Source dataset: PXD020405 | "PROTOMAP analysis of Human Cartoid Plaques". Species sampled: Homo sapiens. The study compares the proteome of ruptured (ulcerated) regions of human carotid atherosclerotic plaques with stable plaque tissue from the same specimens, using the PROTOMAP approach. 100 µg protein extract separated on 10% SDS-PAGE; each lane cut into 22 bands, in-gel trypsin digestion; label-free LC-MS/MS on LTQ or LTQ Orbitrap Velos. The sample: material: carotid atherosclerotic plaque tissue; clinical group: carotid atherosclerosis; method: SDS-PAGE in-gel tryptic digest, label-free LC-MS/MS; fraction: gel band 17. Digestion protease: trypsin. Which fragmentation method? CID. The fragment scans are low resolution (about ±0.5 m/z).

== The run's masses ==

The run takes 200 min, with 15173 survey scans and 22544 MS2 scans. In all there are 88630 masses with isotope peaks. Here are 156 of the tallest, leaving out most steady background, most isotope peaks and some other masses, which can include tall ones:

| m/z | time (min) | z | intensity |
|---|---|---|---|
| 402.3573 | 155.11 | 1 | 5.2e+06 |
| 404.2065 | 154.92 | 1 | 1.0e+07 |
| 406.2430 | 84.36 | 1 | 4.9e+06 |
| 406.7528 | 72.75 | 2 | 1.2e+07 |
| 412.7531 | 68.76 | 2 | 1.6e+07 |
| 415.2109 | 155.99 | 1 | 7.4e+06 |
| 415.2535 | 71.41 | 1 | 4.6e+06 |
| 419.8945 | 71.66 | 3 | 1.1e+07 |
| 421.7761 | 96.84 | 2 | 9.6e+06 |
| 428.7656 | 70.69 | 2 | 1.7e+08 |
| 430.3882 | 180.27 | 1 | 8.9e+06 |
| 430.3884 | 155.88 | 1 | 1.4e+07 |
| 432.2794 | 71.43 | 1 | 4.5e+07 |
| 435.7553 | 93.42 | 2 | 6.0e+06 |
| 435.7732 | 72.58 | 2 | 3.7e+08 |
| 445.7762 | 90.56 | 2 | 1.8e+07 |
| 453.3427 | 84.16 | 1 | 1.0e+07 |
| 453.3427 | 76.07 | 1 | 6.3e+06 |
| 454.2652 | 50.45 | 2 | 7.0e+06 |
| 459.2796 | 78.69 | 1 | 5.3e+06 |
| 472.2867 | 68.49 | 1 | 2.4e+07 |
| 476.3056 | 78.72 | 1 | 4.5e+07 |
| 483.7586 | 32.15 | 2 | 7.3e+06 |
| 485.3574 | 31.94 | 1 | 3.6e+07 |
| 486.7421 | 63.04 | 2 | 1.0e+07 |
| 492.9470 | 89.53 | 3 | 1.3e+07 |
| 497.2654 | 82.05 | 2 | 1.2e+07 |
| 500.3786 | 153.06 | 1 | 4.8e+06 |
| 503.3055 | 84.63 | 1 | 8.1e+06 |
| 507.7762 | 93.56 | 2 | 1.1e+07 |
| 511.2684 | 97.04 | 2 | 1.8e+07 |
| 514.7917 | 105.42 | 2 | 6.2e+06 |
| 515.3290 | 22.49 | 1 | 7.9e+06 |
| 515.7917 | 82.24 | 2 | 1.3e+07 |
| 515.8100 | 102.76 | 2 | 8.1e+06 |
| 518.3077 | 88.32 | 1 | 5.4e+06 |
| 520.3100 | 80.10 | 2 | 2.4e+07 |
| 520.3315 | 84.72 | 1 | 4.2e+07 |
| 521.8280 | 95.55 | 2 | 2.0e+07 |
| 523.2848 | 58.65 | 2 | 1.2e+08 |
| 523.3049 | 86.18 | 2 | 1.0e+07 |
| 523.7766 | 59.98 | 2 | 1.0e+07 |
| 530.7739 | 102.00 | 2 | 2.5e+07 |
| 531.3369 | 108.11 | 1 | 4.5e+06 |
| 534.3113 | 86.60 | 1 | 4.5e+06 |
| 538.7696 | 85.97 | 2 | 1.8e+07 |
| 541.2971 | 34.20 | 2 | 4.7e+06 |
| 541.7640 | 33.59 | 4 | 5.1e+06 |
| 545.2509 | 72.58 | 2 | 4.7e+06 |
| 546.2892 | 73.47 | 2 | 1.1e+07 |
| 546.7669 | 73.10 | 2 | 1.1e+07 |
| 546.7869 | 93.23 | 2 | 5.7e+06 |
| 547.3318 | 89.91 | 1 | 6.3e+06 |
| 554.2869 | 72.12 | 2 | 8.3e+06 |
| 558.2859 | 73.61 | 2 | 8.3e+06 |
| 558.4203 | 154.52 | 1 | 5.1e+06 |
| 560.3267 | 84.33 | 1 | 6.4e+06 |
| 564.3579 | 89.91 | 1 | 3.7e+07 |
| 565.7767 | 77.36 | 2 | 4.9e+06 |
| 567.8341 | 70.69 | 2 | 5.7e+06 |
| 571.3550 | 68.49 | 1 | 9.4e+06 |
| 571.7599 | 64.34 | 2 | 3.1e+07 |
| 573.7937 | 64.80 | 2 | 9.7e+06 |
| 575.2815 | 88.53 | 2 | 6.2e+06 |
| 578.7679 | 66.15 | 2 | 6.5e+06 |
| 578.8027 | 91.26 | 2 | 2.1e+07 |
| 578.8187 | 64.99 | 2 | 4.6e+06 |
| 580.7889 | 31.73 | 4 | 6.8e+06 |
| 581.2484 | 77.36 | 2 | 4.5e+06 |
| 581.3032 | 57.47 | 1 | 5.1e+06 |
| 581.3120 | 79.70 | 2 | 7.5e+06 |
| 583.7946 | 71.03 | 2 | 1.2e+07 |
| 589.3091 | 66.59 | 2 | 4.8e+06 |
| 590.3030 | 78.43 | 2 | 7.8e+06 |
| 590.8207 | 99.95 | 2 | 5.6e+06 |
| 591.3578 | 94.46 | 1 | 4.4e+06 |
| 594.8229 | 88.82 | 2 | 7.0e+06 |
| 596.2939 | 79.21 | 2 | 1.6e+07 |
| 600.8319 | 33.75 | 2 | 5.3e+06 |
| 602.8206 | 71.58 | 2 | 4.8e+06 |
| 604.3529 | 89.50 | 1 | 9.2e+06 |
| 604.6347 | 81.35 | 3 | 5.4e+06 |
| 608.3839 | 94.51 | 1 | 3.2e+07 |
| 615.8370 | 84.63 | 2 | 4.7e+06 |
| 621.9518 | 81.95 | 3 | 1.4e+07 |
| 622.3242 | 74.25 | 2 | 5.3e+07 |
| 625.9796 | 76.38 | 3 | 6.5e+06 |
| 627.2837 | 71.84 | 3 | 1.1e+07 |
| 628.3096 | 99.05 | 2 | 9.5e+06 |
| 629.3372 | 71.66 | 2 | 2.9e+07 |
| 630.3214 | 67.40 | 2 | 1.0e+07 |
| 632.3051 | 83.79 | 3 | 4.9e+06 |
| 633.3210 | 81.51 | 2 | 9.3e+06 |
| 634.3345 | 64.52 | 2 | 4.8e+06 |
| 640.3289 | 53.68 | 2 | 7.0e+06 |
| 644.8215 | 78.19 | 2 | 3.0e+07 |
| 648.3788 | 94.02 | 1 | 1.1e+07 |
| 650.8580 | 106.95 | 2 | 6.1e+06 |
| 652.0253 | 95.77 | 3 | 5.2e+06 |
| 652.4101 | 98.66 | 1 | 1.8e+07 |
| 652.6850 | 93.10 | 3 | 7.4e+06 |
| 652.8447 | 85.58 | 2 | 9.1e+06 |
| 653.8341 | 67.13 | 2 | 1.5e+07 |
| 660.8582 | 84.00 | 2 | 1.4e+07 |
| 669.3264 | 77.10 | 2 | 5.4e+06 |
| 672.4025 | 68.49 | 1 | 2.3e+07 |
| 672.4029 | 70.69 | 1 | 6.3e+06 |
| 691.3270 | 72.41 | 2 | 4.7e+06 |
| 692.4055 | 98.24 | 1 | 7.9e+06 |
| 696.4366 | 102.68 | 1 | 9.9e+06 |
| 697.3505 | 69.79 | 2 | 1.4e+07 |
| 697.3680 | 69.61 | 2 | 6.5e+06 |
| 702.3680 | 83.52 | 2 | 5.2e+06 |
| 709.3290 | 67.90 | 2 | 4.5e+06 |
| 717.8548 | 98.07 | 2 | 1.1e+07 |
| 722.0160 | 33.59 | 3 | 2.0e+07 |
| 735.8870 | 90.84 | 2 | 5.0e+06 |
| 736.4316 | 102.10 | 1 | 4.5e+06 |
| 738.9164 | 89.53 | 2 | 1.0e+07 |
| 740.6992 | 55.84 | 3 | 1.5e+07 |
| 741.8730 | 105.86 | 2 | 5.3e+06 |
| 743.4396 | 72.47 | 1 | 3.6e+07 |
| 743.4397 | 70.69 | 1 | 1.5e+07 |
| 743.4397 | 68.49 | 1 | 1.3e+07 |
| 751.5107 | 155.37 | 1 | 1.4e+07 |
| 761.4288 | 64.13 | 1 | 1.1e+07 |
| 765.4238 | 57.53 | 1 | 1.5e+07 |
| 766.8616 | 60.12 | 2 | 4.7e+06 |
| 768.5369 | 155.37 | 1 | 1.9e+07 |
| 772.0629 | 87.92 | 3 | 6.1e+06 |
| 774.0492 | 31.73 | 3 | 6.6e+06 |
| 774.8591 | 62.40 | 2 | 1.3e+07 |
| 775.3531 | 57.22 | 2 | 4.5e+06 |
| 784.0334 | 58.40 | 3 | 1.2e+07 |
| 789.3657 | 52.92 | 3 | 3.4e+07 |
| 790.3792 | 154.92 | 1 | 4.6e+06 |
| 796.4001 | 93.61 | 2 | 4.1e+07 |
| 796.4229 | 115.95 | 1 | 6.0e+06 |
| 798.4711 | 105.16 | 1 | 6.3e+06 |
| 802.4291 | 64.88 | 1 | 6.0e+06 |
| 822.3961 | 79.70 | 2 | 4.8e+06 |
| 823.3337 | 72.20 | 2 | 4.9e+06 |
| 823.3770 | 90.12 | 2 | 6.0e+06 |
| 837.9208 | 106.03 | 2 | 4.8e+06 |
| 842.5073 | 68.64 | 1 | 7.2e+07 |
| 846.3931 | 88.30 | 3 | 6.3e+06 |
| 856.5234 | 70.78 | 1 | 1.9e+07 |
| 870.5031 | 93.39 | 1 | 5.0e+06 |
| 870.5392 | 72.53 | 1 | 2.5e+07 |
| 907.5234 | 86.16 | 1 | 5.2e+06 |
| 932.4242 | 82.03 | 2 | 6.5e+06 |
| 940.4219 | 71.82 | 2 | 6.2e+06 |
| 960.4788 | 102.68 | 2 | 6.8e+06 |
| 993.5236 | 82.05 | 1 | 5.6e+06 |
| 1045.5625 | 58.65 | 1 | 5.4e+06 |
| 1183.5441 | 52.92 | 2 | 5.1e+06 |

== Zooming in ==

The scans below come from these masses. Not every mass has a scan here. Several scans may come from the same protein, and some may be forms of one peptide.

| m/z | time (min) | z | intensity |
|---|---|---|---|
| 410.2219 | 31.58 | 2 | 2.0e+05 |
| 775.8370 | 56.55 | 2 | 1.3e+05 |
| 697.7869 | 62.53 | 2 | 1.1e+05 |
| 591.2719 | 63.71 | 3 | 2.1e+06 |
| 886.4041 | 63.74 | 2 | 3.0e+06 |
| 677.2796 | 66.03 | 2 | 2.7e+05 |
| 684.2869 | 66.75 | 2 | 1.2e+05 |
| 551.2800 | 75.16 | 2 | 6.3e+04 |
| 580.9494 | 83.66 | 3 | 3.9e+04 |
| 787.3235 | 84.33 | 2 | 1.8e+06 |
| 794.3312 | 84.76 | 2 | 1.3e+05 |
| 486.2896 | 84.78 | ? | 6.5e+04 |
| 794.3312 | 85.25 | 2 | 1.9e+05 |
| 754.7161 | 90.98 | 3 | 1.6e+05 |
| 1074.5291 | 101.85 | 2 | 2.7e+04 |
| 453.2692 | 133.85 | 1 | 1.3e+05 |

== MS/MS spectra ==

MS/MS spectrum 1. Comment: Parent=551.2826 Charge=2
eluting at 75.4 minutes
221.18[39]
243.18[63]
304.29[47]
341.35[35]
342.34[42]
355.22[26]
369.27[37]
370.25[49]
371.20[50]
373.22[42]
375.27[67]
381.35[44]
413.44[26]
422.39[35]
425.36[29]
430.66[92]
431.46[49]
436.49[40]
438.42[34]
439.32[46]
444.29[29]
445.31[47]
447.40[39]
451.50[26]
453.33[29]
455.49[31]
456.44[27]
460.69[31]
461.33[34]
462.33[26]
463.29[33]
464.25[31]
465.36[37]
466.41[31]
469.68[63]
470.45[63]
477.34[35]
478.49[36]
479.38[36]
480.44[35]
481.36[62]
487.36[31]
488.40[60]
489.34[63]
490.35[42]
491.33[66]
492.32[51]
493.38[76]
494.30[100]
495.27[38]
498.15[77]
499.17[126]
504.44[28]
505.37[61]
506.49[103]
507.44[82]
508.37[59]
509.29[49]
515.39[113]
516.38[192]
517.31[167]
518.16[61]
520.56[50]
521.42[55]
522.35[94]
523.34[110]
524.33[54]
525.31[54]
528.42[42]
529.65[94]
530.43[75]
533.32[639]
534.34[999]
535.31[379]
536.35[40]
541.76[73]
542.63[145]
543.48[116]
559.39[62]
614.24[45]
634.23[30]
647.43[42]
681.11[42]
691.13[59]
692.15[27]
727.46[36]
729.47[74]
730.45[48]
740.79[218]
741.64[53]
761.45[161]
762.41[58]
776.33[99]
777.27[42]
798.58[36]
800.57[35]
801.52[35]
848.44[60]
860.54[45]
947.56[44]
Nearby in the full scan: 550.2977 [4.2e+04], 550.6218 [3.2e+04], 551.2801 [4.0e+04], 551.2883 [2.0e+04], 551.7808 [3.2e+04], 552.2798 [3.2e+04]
Best match: none found

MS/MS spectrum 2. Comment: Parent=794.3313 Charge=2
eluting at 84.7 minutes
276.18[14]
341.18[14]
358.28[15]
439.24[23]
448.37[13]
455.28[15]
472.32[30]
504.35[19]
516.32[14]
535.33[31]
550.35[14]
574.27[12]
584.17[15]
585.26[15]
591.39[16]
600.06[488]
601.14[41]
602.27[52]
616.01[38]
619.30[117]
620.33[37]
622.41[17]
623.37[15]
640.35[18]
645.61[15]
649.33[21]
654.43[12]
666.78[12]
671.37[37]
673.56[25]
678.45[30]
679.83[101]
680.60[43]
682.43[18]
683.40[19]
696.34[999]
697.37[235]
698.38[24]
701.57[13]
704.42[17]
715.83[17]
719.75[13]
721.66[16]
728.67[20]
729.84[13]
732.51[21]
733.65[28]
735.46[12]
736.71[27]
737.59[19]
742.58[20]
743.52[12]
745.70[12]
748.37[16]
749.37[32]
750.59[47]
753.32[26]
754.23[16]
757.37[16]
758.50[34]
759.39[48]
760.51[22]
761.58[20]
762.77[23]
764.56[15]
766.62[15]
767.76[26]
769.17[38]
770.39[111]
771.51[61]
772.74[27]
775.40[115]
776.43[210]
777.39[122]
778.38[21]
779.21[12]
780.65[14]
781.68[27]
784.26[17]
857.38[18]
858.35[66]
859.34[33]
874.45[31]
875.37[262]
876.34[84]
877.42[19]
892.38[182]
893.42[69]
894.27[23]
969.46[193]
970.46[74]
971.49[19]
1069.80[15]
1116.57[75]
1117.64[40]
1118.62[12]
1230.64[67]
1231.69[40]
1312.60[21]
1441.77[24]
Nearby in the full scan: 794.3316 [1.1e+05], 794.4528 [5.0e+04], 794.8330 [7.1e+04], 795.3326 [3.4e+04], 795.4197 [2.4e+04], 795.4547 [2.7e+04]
Best match: DNQNFC[+71.0371]VPC[+57.0215]YEK (more likely than not, 75%) / other (less likely, 25%)
From: Four and a half LIM domains protein 2 (FHL2, Q14192), if the peptide is right
Annotated peaks: 439.24 y_3 | 472.32 b_4 | 602.27 b_5-NH3 | 619.30 b_5 | 620.33 b_5 isotope | 679.83 y_10++ | 696.34 y_5 | 697.37 y_5 isotope | 775.40 b_6-H2O | 776.43 b_6-NH3 | 874.45 b_7-H2O | 875.37 b_7-NH3 | 876.34 b_7-NH3 isotope | 892.38 b_7 | 893.42 b_7 isotope | 969.46 y_7 | 970.46 y_7 isotope | 1116.57 y_8 | 1117.64 y_8 isotope | 1230.64 y_9 | 1231.69 y_9 isotope | 1312.60 b_10

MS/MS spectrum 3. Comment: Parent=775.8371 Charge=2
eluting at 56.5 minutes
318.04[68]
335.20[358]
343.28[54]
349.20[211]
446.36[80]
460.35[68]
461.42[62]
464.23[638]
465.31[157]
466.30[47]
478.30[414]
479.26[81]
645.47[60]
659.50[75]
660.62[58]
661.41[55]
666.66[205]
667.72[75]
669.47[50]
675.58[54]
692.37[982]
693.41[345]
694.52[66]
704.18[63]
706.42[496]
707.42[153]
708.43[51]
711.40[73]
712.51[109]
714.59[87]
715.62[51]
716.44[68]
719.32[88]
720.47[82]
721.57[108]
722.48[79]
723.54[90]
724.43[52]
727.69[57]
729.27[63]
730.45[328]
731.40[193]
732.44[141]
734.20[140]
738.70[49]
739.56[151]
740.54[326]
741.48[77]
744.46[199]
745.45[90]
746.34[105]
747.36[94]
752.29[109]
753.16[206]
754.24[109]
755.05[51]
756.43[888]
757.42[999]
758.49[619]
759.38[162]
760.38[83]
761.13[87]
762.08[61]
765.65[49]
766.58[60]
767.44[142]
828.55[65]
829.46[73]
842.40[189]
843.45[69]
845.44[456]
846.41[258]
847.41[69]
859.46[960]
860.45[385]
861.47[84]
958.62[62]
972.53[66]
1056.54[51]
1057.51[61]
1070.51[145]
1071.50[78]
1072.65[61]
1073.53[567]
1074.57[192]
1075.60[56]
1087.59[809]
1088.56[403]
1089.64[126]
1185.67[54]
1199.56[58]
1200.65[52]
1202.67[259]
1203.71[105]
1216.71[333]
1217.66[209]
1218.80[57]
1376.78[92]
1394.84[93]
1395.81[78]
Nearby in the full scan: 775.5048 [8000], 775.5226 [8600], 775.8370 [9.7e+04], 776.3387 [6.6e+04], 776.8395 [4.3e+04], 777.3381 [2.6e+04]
Best match: RGEQC[+71.0371]VDIDEC[+57.0215]R (more likely than not, 70%) / other (less likely, 30%)
From: a variant or close relative of EGF-containing fibulin-like extracellular matrix protein 1 (EFEMP1, Q12805), if the peptide is right
Annotated peaks: 335.20 y_2 | 343.28 b_3 | 464.23 y_3 | 465.31 y_3 isotope | 645.47 b_5 | 669.47 y_10++ | 692.37 y_5 | 693.41 y_5 isotope | 716.44 a_6 | 744.46 b_6 | 745.45 b_6 isotope | 842.40 b_7-NH3 | 843.45 b_7-NH3 isotope | 859.46 b_7 | 860.45 b_7 isotope | 972.53 b_8 | 1070.51 b_9-NH3 | 1071.50 b_9-NH3 isotope | 1087.59 b_9 | 1088.56 b_9 isotope | 1199.56 b_10-NH3 | 1200.65 b_10-NH3 isotope | 1216.71 b_10 | 1217.66 b_10 isotope

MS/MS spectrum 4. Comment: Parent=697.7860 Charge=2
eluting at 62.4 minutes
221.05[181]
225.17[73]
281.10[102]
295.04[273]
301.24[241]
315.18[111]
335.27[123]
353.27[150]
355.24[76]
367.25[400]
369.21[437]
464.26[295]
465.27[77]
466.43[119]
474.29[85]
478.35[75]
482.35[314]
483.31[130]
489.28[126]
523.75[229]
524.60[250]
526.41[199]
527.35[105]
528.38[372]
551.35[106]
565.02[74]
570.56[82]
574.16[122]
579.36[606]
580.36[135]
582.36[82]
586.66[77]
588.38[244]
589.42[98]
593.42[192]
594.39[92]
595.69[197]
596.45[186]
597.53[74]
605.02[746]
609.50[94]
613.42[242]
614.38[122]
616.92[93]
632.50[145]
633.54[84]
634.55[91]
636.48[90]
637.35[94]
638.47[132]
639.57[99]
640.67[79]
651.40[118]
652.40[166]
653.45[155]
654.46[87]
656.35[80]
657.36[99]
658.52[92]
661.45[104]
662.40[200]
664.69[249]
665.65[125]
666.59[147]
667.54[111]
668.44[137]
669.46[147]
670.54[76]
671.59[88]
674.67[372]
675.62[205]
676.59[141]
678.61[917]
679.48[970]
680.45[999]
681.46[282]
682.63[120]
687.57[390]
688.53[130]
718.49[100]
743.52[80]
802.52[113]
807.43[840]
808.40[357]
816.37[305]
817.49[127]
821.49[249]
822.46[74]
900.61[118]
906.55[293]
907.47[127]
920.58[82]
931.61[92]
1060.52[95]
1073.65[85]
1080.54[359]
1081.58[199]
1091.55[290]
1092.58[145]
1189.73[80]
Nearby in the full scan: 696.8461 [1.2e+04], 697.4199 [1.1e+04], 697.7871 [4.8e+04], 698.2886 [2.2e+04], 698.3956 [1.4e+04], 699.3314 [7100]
Best match: GEQC[+71.0371]VDIDEC[+57.0215]R (highly likely, 90%)
From: a variant or close relative of EGF-containing fibulin-like extracellular matrix protein 1 (EFEMP1, Q12805)
Annotated peaks: 315.18 b_3 | 335.27 y_2 | 464.26 y_3 | 465.27 y_3 isotope | 489.28 b_4 | 579.36 y_4 | 580.36 y_4 isotope | 588.38 b_5 | 589.42 b_5 isotope | 605.02 y_9++ | 669.46 y_10++ | 807.43 y_6 | 808.40 y_6 isotope | 816.37 b_7 | 817.49 b_7 isotope | 906.55 y_7 | 907.47 y_7 isotope | 1060.52 b_9 | 1080.54 y_8 | 1081.58 y_8 isotope

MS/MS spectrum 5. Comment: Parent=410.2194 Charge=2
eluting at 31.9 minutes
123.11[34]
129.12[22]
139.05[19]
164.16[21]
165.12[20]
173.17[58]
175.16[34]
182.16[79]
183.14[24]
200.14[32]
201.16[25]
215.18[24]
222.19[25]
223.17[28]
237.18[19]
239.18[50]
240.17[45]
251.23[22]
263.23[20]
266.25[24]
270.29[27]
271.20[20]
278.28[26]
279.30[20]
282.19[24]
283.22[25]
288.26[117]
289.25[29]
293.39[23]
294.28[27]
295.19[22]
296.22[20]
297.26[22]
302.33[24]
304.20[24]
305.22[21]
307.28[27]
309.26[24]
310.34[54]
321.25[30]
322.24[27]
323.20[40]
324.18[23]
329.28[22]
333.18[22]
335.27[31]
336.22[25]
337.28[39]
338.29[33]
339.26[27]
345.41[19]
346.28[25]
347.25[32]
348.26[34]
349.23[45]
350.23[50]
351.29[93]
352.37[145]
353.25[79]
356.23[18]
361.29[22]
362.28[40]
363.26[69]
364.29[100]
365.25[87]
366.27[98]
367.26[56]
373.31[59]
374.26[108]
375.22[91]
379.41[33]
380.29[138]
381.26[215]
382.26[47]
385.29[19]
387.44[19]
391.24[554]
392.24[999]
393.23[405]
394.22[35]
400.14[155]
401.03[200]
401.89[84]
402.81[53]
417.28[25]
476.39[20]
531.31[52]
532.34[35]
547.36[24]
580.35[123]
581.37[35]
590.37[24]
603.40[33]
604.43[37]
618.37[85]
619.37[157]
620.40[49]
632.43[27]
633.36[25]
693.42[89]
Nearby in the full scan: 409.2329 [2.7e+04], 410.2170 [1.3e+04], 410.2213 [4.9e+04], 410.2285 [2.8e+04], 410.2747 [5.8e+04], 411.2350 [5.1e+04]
Best match: unidentified

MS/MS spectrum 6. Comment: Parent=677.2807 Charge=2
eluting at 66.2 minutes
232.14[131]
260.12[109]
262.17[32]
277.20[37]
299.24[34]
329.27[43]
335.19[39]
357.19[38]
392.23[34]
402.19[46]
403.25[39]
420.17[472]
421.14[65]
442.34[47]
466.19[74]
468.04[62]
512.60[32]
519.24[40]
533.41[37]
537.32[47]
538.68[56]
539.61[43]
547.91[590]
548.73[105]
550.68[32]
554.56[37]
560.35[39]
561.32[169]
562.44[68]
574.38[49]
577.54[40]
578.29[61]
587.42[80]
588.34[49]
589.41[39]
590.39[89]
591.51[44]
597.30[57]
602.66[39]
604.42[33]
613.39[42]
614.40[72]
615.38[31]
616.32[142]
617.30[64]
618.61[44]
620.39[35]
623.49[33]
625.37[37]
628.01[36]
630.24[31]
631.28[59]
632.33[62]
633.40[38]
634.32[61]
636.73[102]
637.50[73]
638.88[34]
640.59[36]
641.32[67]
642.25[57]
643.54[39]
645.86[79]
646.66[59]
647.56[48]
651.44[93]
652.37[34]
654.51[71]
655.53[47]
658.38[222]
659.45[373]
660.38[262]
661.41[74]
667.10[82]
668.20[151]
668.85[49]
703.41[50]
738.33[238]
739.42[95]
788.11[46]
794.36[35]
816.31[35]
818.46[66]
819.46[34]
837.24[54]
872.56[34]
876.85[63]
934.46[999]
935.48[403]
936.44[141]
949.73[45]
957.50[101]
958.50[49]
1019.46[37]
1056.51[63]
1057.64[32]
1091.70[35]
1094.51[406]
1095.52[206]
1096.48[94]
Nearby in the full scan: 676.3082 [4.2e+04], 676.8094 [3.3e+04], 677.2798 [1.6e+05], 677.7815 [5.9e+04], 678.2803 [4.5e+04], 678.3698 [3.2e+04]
Best match: C[+57.0215]VC[+57.0215]PVSNAMC[+57.0215]R (almost certain, 99%)
From: EGF-containing fibulin-like extracellular matrix protein 1 (EFEMP1, Q12805)
Annotated peaks: 232.14 a_2 | 260.12 b_2 | 335.19 y_2 | 392.23 a_3 | 402.19 b_3-H2O | 420.17 b_3 | 421.14 b_3 isotope | 466.19 y_3 | 519.24 y_4-H2O | 537.32 y_4 | 547.91 y_9++ | 616.32 b_5 | 617.30 b_5 isotope | 634.32 y_5-NH3 | 651.44 y_5 | 652.37 y_5 isotope | 668.20 precursor-H2O++ | 703.41 b_6 | 738.33 y_6 | 739.42 y_6 isotope | 934.46 y_8 | 935.48 y_8 isotope | 1019.46 b_9 | 1094.51 y_9 | 1095.52 y_9 isotope

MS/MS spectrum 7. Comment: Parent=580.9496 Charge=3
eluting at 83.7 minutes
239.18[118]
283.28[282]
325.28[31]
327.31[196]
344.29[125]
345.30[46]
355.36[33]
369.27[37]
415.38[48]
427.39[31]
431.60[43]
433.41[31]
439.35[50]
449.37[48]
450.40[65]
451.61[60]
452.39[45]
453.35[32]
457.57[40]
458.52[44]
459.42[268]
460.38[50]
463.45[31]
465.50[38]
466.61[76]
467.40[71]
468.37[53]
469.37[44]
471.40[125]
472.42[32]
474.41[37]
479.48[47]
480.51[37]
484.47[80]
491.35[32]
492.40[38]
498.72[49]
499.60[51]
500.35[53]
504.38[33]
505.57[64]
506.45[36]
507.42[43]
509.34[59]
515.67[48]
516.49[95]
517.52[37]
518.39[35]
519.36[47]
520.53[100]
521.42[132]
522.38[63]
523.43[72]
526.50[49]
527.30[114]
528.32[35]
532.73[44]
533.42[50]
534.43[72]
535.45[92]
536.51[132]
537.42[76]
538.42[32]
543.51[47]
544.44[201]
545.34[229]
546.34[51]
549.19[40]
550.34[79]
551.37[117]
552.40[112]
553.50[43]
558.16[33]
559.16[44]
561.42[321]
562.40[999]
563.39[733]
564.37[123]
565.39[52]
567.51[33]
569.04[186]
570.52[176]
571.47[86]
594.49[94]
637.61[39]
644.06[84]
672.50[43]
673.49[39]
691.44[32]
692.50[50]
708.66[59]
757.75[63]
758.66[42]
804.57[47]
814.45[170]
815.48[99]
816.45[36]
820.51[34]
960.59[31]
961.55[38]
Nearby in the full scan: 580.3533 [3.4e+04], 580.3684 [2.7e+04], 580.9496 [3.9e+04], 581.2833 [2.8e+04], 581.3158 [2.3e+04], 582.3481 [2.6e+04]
Best match: QPVEVDHDQLEQFR picked at isotope +1 (highly likely, 95%)
From: Carbonic anhydrase 5B, mitochondrial (CA5B, Q9Y2D0)
Annotated peaks: 325.28 b_3 | 450.40 y_3 | 459.42 y_7-H2O++ | 561.42 y_4-H2O | 562.40 y_4-NH3 | 594.49 y_9++ | 644.06 y_10++ | 692.50 y_5 | 820.51 y_6

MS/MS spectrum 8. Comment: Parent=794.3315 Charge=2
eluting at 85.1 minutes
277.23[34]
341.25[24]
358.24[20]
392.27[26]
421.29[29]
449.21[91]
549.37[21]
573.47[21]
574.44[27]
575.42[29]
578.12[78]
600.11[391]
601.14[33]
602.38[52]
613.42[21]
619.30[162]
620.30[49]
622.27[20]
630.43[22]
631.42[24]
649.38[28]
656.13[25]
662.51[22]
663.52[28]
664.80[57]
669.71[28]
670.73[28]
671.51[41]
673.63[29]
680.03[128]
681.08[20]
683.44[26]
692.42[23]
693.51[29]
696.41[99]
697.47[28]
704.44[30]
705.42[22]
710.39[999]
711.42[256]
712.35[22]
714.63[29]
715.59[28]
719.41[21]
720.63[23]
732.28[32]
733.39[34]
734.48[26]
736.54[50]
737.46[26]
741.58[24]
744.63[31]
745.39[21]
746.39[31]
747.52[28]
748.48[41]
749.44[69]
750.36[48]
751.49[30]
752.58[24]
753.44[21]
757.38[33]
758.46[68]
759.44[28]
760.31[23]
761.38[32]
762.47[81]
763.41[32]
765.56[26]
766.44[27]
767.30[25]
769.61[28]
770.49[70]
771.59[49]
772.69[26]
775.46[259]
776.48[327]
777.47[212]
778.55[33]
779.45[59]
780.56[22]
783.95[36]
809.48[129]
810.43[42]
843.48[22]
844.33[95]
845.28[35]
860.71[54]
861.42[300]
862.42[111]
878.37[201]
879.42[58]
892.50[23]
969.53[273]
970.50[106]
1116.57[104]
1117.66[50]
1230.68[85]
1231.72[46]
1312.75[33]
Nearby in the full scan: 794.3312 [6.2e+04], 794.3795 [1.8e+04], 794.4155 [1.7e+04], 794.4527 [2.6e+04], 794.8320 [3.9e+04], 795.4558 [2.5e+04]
Best match: DNQNFC[+57.0215]VPC[+71.0371]YEK (more likely than not, 75%) / other (less likely, 25%)
From: Four and a half LIM domains protein 2 (FHL2, Q14192), if the peptide is right
Annotated peaks: 341.25 b_3-NH3 | 358.24 b_3 | 421.29 y_3-H2O | 602.38 b_5-NH3 | 613.42 y_4 | 619.30 b_5 | 620.30 b_5 isotope | 680.03 y_10++ | 692.42 y_5-H2O | 710.39 y_5 | 711.42 y_5 isotope | 761.38 b_6-H2O | 762.47 b_6-NH3 | 763.41 b_6-NH3 isotope | 779.45 b_6 | 780.56 b_6 isotope | 809.48 y_6 | 810.43 y_6 isotope | 861.42 b_7-NH3 | 862.42 b_7-NH3 isotope | 878.37 b_7 | 879.42 b_7 isotope | 969.53 y_7 | 970.50 y_7 isotope | 1116.57 y_8 | 1117.66 y_8 isotope | 1230.68 y_9 | 1231.72 y_9 isotope

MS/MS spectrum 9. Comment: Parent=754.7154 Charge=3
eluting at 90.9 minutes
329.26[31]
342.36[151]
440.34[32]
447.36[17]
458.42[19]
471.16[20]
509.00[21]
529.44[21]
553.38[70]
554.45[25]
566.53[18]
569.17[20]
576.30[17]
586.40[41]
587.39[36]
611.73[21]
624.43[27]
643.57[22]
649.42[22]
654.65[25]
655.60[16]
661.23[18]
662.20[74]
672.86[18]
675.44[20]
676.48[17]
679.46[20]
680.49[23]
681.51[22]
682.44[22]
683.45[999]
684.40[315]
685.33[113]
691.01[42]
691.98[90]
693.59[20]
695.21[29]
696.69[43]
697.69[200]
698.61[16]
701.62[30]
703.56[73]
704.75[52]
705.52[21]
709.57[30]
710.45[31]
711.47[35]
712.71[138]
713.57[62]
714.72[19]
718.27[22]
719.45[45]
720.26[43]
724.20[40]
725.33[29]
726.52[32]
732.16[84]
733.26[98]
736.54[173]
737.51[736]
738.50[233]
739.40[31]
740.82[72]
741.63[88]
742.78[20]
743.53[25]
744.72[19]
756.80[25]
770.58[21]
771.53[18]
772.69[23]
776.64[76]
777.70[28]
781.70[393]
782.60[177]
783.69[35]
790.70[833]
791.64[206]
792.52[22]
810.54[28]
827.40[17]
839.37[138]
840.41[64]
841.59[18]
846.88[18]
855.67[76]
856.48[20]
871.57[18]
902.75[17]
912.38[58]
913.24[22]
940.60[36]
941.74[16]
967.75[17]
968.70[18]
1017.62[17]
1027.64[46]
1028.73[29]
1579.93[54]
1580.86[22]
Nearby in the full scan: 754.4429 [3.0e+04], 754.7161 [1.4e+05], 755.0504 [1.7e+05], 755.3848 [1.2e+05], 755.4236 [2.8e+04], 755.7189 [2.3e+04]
Best match: GDPGLIGP[+15.9949]KGDIGETGVPGAEGPR (more likely than not, 70%) / other (less likely, 30%)
From: Adiponectin (ADIPOQ, Q15848), if the peptide is right
Annotated peaks: 329.26 y_3 | 342.36 y_7++ | 529.44 y_5 | 553.38 b_6 | 554.45 b_6 isotope | 586.40 y_6 | 683.45 y_7 | 684.40 y_7 isotope | 697.69 y_22+++ or y_15-H2O++ | 712.71 b_15++ | 732.16 b_16-H2O++ | 770.58 y_16++ | 781.70 b_17-H2O++ | 790.70 b_17++ | 839.37 y_9 or b_18++ | 855.67 y_18++ | 940.60 y_10 | 941.74 y_10 isotope | 1579.93 b_17 | 1580.86 b_17 isotope

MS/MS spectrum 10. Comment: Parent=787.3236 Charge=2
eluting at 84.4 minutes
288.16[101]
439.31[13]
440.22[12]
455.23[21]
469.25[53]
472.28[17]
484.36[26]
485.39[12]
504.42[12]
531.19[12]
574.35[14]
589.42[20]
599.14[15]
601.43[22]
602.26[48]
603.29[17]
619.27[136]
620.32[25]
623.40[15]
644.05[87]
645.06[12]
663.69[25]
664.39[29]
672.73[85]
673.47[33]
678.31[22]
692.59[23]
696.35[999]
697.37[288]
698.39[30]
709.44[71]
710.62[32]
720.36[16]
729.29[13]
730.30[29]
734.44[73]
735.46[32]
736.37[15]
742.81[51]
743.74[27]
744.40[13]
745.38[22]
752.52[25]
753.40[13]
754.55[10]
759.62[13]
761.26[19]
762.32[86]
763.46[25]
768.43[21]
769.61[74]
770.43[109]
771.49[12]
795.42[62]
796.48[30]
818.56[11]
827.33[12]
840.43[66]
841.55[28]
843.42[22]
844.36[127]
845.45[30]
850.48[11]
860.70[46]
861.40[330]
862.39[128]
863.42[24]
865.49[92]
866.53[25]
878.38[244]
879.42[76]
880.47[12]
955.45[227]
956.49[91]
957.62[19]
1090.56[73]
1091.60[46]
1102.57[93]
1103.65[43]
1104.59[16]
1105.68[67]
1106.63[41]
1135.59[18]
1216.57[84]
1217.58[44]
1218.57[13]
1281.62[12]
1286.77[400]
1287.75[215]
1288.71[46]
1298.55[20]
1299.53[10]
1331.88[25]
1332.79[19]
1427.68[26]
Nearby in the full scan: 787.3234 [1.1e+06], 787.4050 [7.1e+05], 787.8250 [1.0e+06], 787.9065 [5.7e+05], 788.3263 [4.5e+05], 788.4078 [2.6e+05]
Best match: DNQNFC[+57.0215]VPC[+57.0215]YEK (almost certain, 99%)
From: Four and a half LIM domains protein 2 (FHL2, Q14192)
Annotated peaks: 439.31 y_3 | 455.23 b_4-NH3 | 601.43 b_5-H2O | 602.26 b_5-NH3 | 603.29 b_5-NH3 isotope | 619.27 b_5 | 620.32 b_5 isotope | 672.73 y_10++ | 678.31 y_5-H2O | 696.35 y_5 | 697.37 y_5 isotope | 762.32 b_6-NH3 | 763.46 b_6-NH3 isotope | 795.42 y_6 | 796.48 y_6 isotope | 861.40 b_7-NH3 | 862.39 b_7-NH3 isotope | 878.38 b_7 | 879.42 b_7 isotope | 955.45 y_7 | 956.49 y_7 isotope | 1102.57 y_8 | 1103.65 y_8 isotope | 1216.57 y_9 | 1217.58 y_9 isotope | 1298.55 b_10 | 1299.53 b_10 isotope | 1427.68 b_11

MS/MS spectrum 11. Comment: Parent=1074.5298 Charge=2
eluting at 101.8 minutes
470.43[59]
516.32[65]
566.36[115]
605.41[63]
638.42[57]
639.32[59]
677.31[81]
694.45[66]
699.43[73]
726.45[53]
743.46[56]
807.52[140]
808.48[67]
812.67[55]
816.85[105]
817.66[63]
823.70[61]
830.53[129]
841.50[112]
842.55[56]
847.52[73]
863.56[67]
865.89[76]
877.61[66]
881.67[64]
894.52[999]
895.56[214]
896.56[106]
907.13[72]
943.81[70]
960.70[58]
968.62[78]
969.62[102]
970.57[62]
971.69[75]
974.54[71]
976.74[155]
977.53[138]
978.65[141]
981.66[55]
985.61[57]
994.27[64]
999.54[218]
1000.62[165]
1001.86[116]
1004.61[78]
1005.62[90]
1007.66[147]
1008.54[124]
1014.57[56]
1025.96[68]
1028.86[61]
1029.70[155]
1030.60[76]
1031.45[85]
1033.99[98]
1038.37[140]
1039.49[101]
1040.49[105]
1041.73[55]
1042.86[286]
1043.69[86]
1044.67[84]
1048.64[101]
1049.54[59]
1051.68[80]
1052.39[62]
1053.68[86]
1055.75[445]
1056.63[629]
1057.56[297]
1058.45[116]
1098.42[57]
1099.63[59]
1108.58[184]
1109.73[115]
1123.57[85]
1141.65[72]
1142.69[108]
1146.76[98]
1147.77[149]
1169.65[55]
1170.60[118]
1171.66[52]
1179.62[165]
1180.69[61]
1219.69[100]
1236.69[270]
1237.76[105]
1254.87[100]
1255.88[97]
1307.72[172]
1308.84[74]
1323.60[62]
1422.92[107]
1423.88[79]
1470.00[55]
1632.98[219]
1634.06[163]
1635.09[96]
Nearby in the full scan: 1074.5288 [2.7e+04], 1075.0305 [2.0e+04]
Best match: LGTDQ[+0.9840]PLDQATISLQM[+15.9949]GTNK (highly likely, 95%)
From: Calponin-1 (CNN1, P51911)
Annotated peaks: 516.32 b_5 | 566.36 y_5 | 677.31 y_6-NH3 | 694.45 y_6 | 726.45 b_7 | 807.52 y_7 | 808.48 y_7 isotope | 841.50 b_8 | 842.55 b_8 isotope | 877.61 y_8-NH3 | 881.67 y_16++ | 894.52 y_8 | 895.56 y_8 isotope | 969.62 b_9 | 970.57 b_9 isotope | 1007.66 y_9 | 1040.49 b_10 | 1108.58 y_10 | 1109.73 y_10 isotope | 1123.57 b_11-H2O | 1141.65 b_11 | 1179.62 y_11 | 1180.69 y_11 isotope | 1236.69 b_12-H2O | 1237.76 b_12-H2O isotope | 1254.87 b_12 | 1255.88 b_12 isotope | 1307.72 y_12 | 1308.84 y_12 isotope | 1323.60 b_13-H2O | 1422.92 y_13 | 1423.88 y_13 isotope | 1632.98 y_15 | 1634.06 y_15 isotope

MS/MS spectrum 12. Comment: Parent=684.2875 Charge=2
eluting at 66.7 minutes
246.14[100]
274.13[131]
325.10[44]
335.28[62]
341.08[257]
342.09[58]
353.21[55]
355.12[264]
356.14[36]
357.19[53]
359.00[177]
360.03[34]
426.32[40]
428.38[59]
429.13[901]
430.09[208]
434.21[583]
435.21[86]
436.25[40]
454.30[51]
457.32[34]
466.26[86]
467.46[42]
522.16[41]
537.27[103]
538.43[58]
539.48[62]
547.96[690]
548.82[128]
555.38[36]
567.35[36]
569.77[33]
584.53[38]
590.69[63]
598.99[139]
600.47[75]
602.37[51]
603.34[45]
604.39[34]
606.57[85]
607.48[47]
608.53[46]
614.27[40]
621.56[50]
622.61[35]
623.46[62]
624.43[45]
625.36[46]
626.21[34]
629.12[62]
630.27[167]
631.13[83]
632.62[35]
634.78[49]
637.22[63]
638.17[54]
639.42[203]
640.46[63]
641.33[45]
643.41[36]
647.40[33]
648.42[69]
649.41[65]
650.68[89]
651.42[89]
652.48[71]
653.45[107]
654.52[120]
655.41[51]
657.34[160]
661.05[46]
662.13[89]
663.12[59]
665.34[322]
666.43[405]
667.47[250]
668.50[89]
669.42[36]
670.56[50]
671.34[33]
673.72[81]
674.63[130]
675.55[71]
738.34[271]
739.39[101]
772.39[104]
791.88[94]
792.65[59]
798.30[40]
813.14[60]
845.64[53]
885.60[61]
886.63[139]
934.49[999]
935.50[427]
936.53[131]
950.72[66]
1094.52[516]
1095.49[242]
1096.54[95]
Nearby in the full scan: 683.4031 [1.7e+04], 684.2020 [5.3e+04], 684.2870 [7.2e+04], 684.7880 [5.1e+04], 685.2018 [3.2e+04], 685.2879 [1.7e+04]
Against scan 6, the neutral mass is about 14.01 Da heavier. The peaks in common include that scan's y_2, y_3, y_4, y_5, y_6, y_8, y_9 and y_9++. Shifted by that mass: scan 6's b_2 to 274.13, b_3 to 434.21, b_5 to 630.27.
Best match: C[+71.0371]VC[+57.0215]PVSNAMC[+57.0215]R (more likely than not, 70%) / other (less likely, 30%)
From: EGF-containing fibulin-like extracellular matrix protein 1 (EFEMP1, Q12805), if the peptide is right
Annotated peaks: 246.14 a_2 | 274.13 b_2 | 335.28 y_2 | 434.21 b_3 | 435.21 b_3 isotope | 466.26 y_3 | 537.27 y_4 | 547.96 y_9++ | 630.27 b_5 | 631.13 b_5 isotope | 651.42 y_5 | 738.34 y_6 | 739.39 y_6 isotope | 934.49 y_8 | 935.50 y_8 isotope | 1094.52 y_9 | 1095.49 y_9 isotope

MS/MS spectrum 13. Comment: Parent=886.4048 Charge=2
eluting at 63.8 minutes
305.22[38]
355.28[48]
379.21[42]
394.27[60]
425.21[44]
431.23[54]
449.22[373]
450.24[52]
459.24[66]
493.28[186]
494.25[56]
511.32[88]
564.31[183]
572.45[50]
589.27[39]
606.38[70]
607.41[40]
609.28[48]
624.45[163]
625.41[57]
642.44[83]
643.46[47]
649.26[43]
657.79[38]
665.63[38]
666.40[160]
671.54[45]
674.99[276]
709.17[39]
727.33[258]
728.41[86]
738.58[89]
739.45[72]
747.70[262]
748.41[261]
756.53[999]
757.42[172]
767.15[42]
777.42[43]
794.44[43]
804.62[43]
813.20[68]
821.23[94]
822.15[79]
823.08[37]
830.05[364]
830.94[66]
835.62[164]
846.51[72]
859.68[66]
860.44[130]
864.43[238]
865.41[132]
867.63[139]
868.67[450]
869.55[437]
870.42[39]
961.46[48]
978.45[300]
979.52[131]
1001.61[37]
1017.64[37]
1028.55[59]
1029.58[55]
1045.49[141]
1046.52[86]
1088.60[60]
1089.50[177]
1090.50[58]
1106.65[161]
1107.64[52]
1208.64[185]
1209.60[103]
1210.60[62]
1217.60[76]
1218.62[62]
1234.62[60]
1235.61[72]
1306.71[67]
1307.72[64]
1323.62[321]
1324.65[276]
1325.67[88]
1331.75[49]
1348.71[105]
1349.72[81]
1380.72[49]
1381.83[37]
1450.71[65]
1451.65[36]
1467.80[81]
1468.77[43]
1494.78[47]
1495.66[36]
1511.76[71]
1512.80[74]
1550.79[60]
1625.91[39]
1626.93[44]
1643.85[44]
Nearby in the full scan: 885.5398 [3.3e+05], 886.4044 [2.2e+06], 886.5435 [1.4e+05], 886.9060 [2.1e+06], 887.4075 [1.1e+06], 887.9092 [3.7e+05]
Best match: IFYNQQNHYDGSTGK (almost certain, 99%)
From: Adiponectin (ADIPOQ, Q15848)
Annotated peaks: 305.22 y_3 | 431.23 y_5-H2O | 449.22 y_5 | 450.24 y_5 isotope | 564.31 y_6 | 649.26 b_5-NH3 | 666.40 b_5 | 674.99 y_12++ | 727.33 y_7 | 728.41 y_7 isotope | 756.53 y_13++ | 777.42 b_6-NH3 | 794.44 b_6 | 830.05 y_14++ | 846.51 y_8-H2O | 864.43 y_8 | 865.41 y_8 isotope | 961.46 y_9-NH3 | 978.45 y_9 | 979.52 y_9 isotope | 1028.55 b_8-NH3 | 1045.49 b_8 | 1046.52 b_8 isotope | 1088.60 y_10-H2O | 1089.50 y_10-NH3 | 1090.50 y_10-NH3 isotope | 1106.65 y_10 | 1107.64 y_10 isotope | 1208.64 b_9 | 1209.60 b_9 isotope | 1217.60 y_11-NH3 | 1218.62 y_11-NH3 isotope | 1234.62 y_11 | 1323.62 b_10 | 1324.65 b_10 isotope | 1348.71 y_12 | 1349.72 y_12 isotope | 1380.72 b_11 | 1381.83 b_11 isotope | 1450.71 b_12-NH3 | 1451.65 b_12-NH3 isotope | 1467.80 b_12 | 1468.77 b_12 isotope | 1511.76 y_13 | 1512.80 y_13 isotope | 1550.79 b_13-H2O

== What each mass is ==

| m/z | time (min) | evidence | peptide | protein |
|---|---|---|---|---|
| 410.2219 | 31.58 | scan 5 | unassigned | - |
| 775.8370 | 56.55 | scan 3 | RGEQC[+71.0371]VDIDEC[+57.0215]R (uncertain) | a variant or close relative of EFEMP1, if the peptide is right |
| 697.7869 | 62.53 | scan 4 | GEQC[+71.0371]VDIDEC[+57.0215]R | a variant or close relative of EFEMP1 |
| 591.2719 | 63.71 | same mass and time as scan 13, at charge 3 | IFYNQQNHYDGSTGK | ADIPOQ |
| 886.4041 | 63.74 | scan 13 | IFYNQQNHYDGSTGK | ADIPOQ |
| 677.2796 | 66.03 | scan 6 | C[+57.0215]VC[+57.0215]PVSNAMC[+57.0215]R | EFEMP1 |
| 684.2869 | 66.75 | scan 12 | C[+71.0371]VC[+57.0215]PVSNAMC[+57.0215]R (uncertain) | EFEMP1, if the peptide is right |
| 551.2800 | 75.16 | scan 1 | unassigned | - |
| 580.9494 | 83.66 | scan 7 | QPVEVDHDQLEQFR picked at isotope +1 | CA5B |
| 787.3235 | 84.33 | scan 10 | DNQNFC[+57.0215]VPC[+57.0215]YEK | FHL2 |
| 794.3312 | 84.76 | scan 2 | DNQNFC[+71.0371]VPC[+57.0215]YEK (uncertain) | FHL2, if the peptide is right |
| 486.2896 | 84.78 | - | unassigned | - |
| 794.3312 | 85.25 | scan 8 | DNQNFC[+57.0215]VPC[+71.0371]YEK (uncertain) | FHL2, if the peptide is right |
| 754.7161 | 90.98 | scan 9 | GDPGLIGP[+15.9949]KGDIGETGVPGAEGPR (uncertain) | ADIPOQ, if the peptide is right |
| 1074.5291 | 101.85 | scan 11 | LGTDQ[+0.9840]PLDQATISLQM[+15.9949]GTNK | CNN1 |
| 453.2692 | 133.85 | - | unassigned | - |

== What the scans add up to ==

- Scans 4 and 6: 2 peptides of EGF-containing fibulin-like extracellular matrix protein 1 (EFEMP1, Q12805) or of its close relatives. Scans 3 and 12 may belong here too.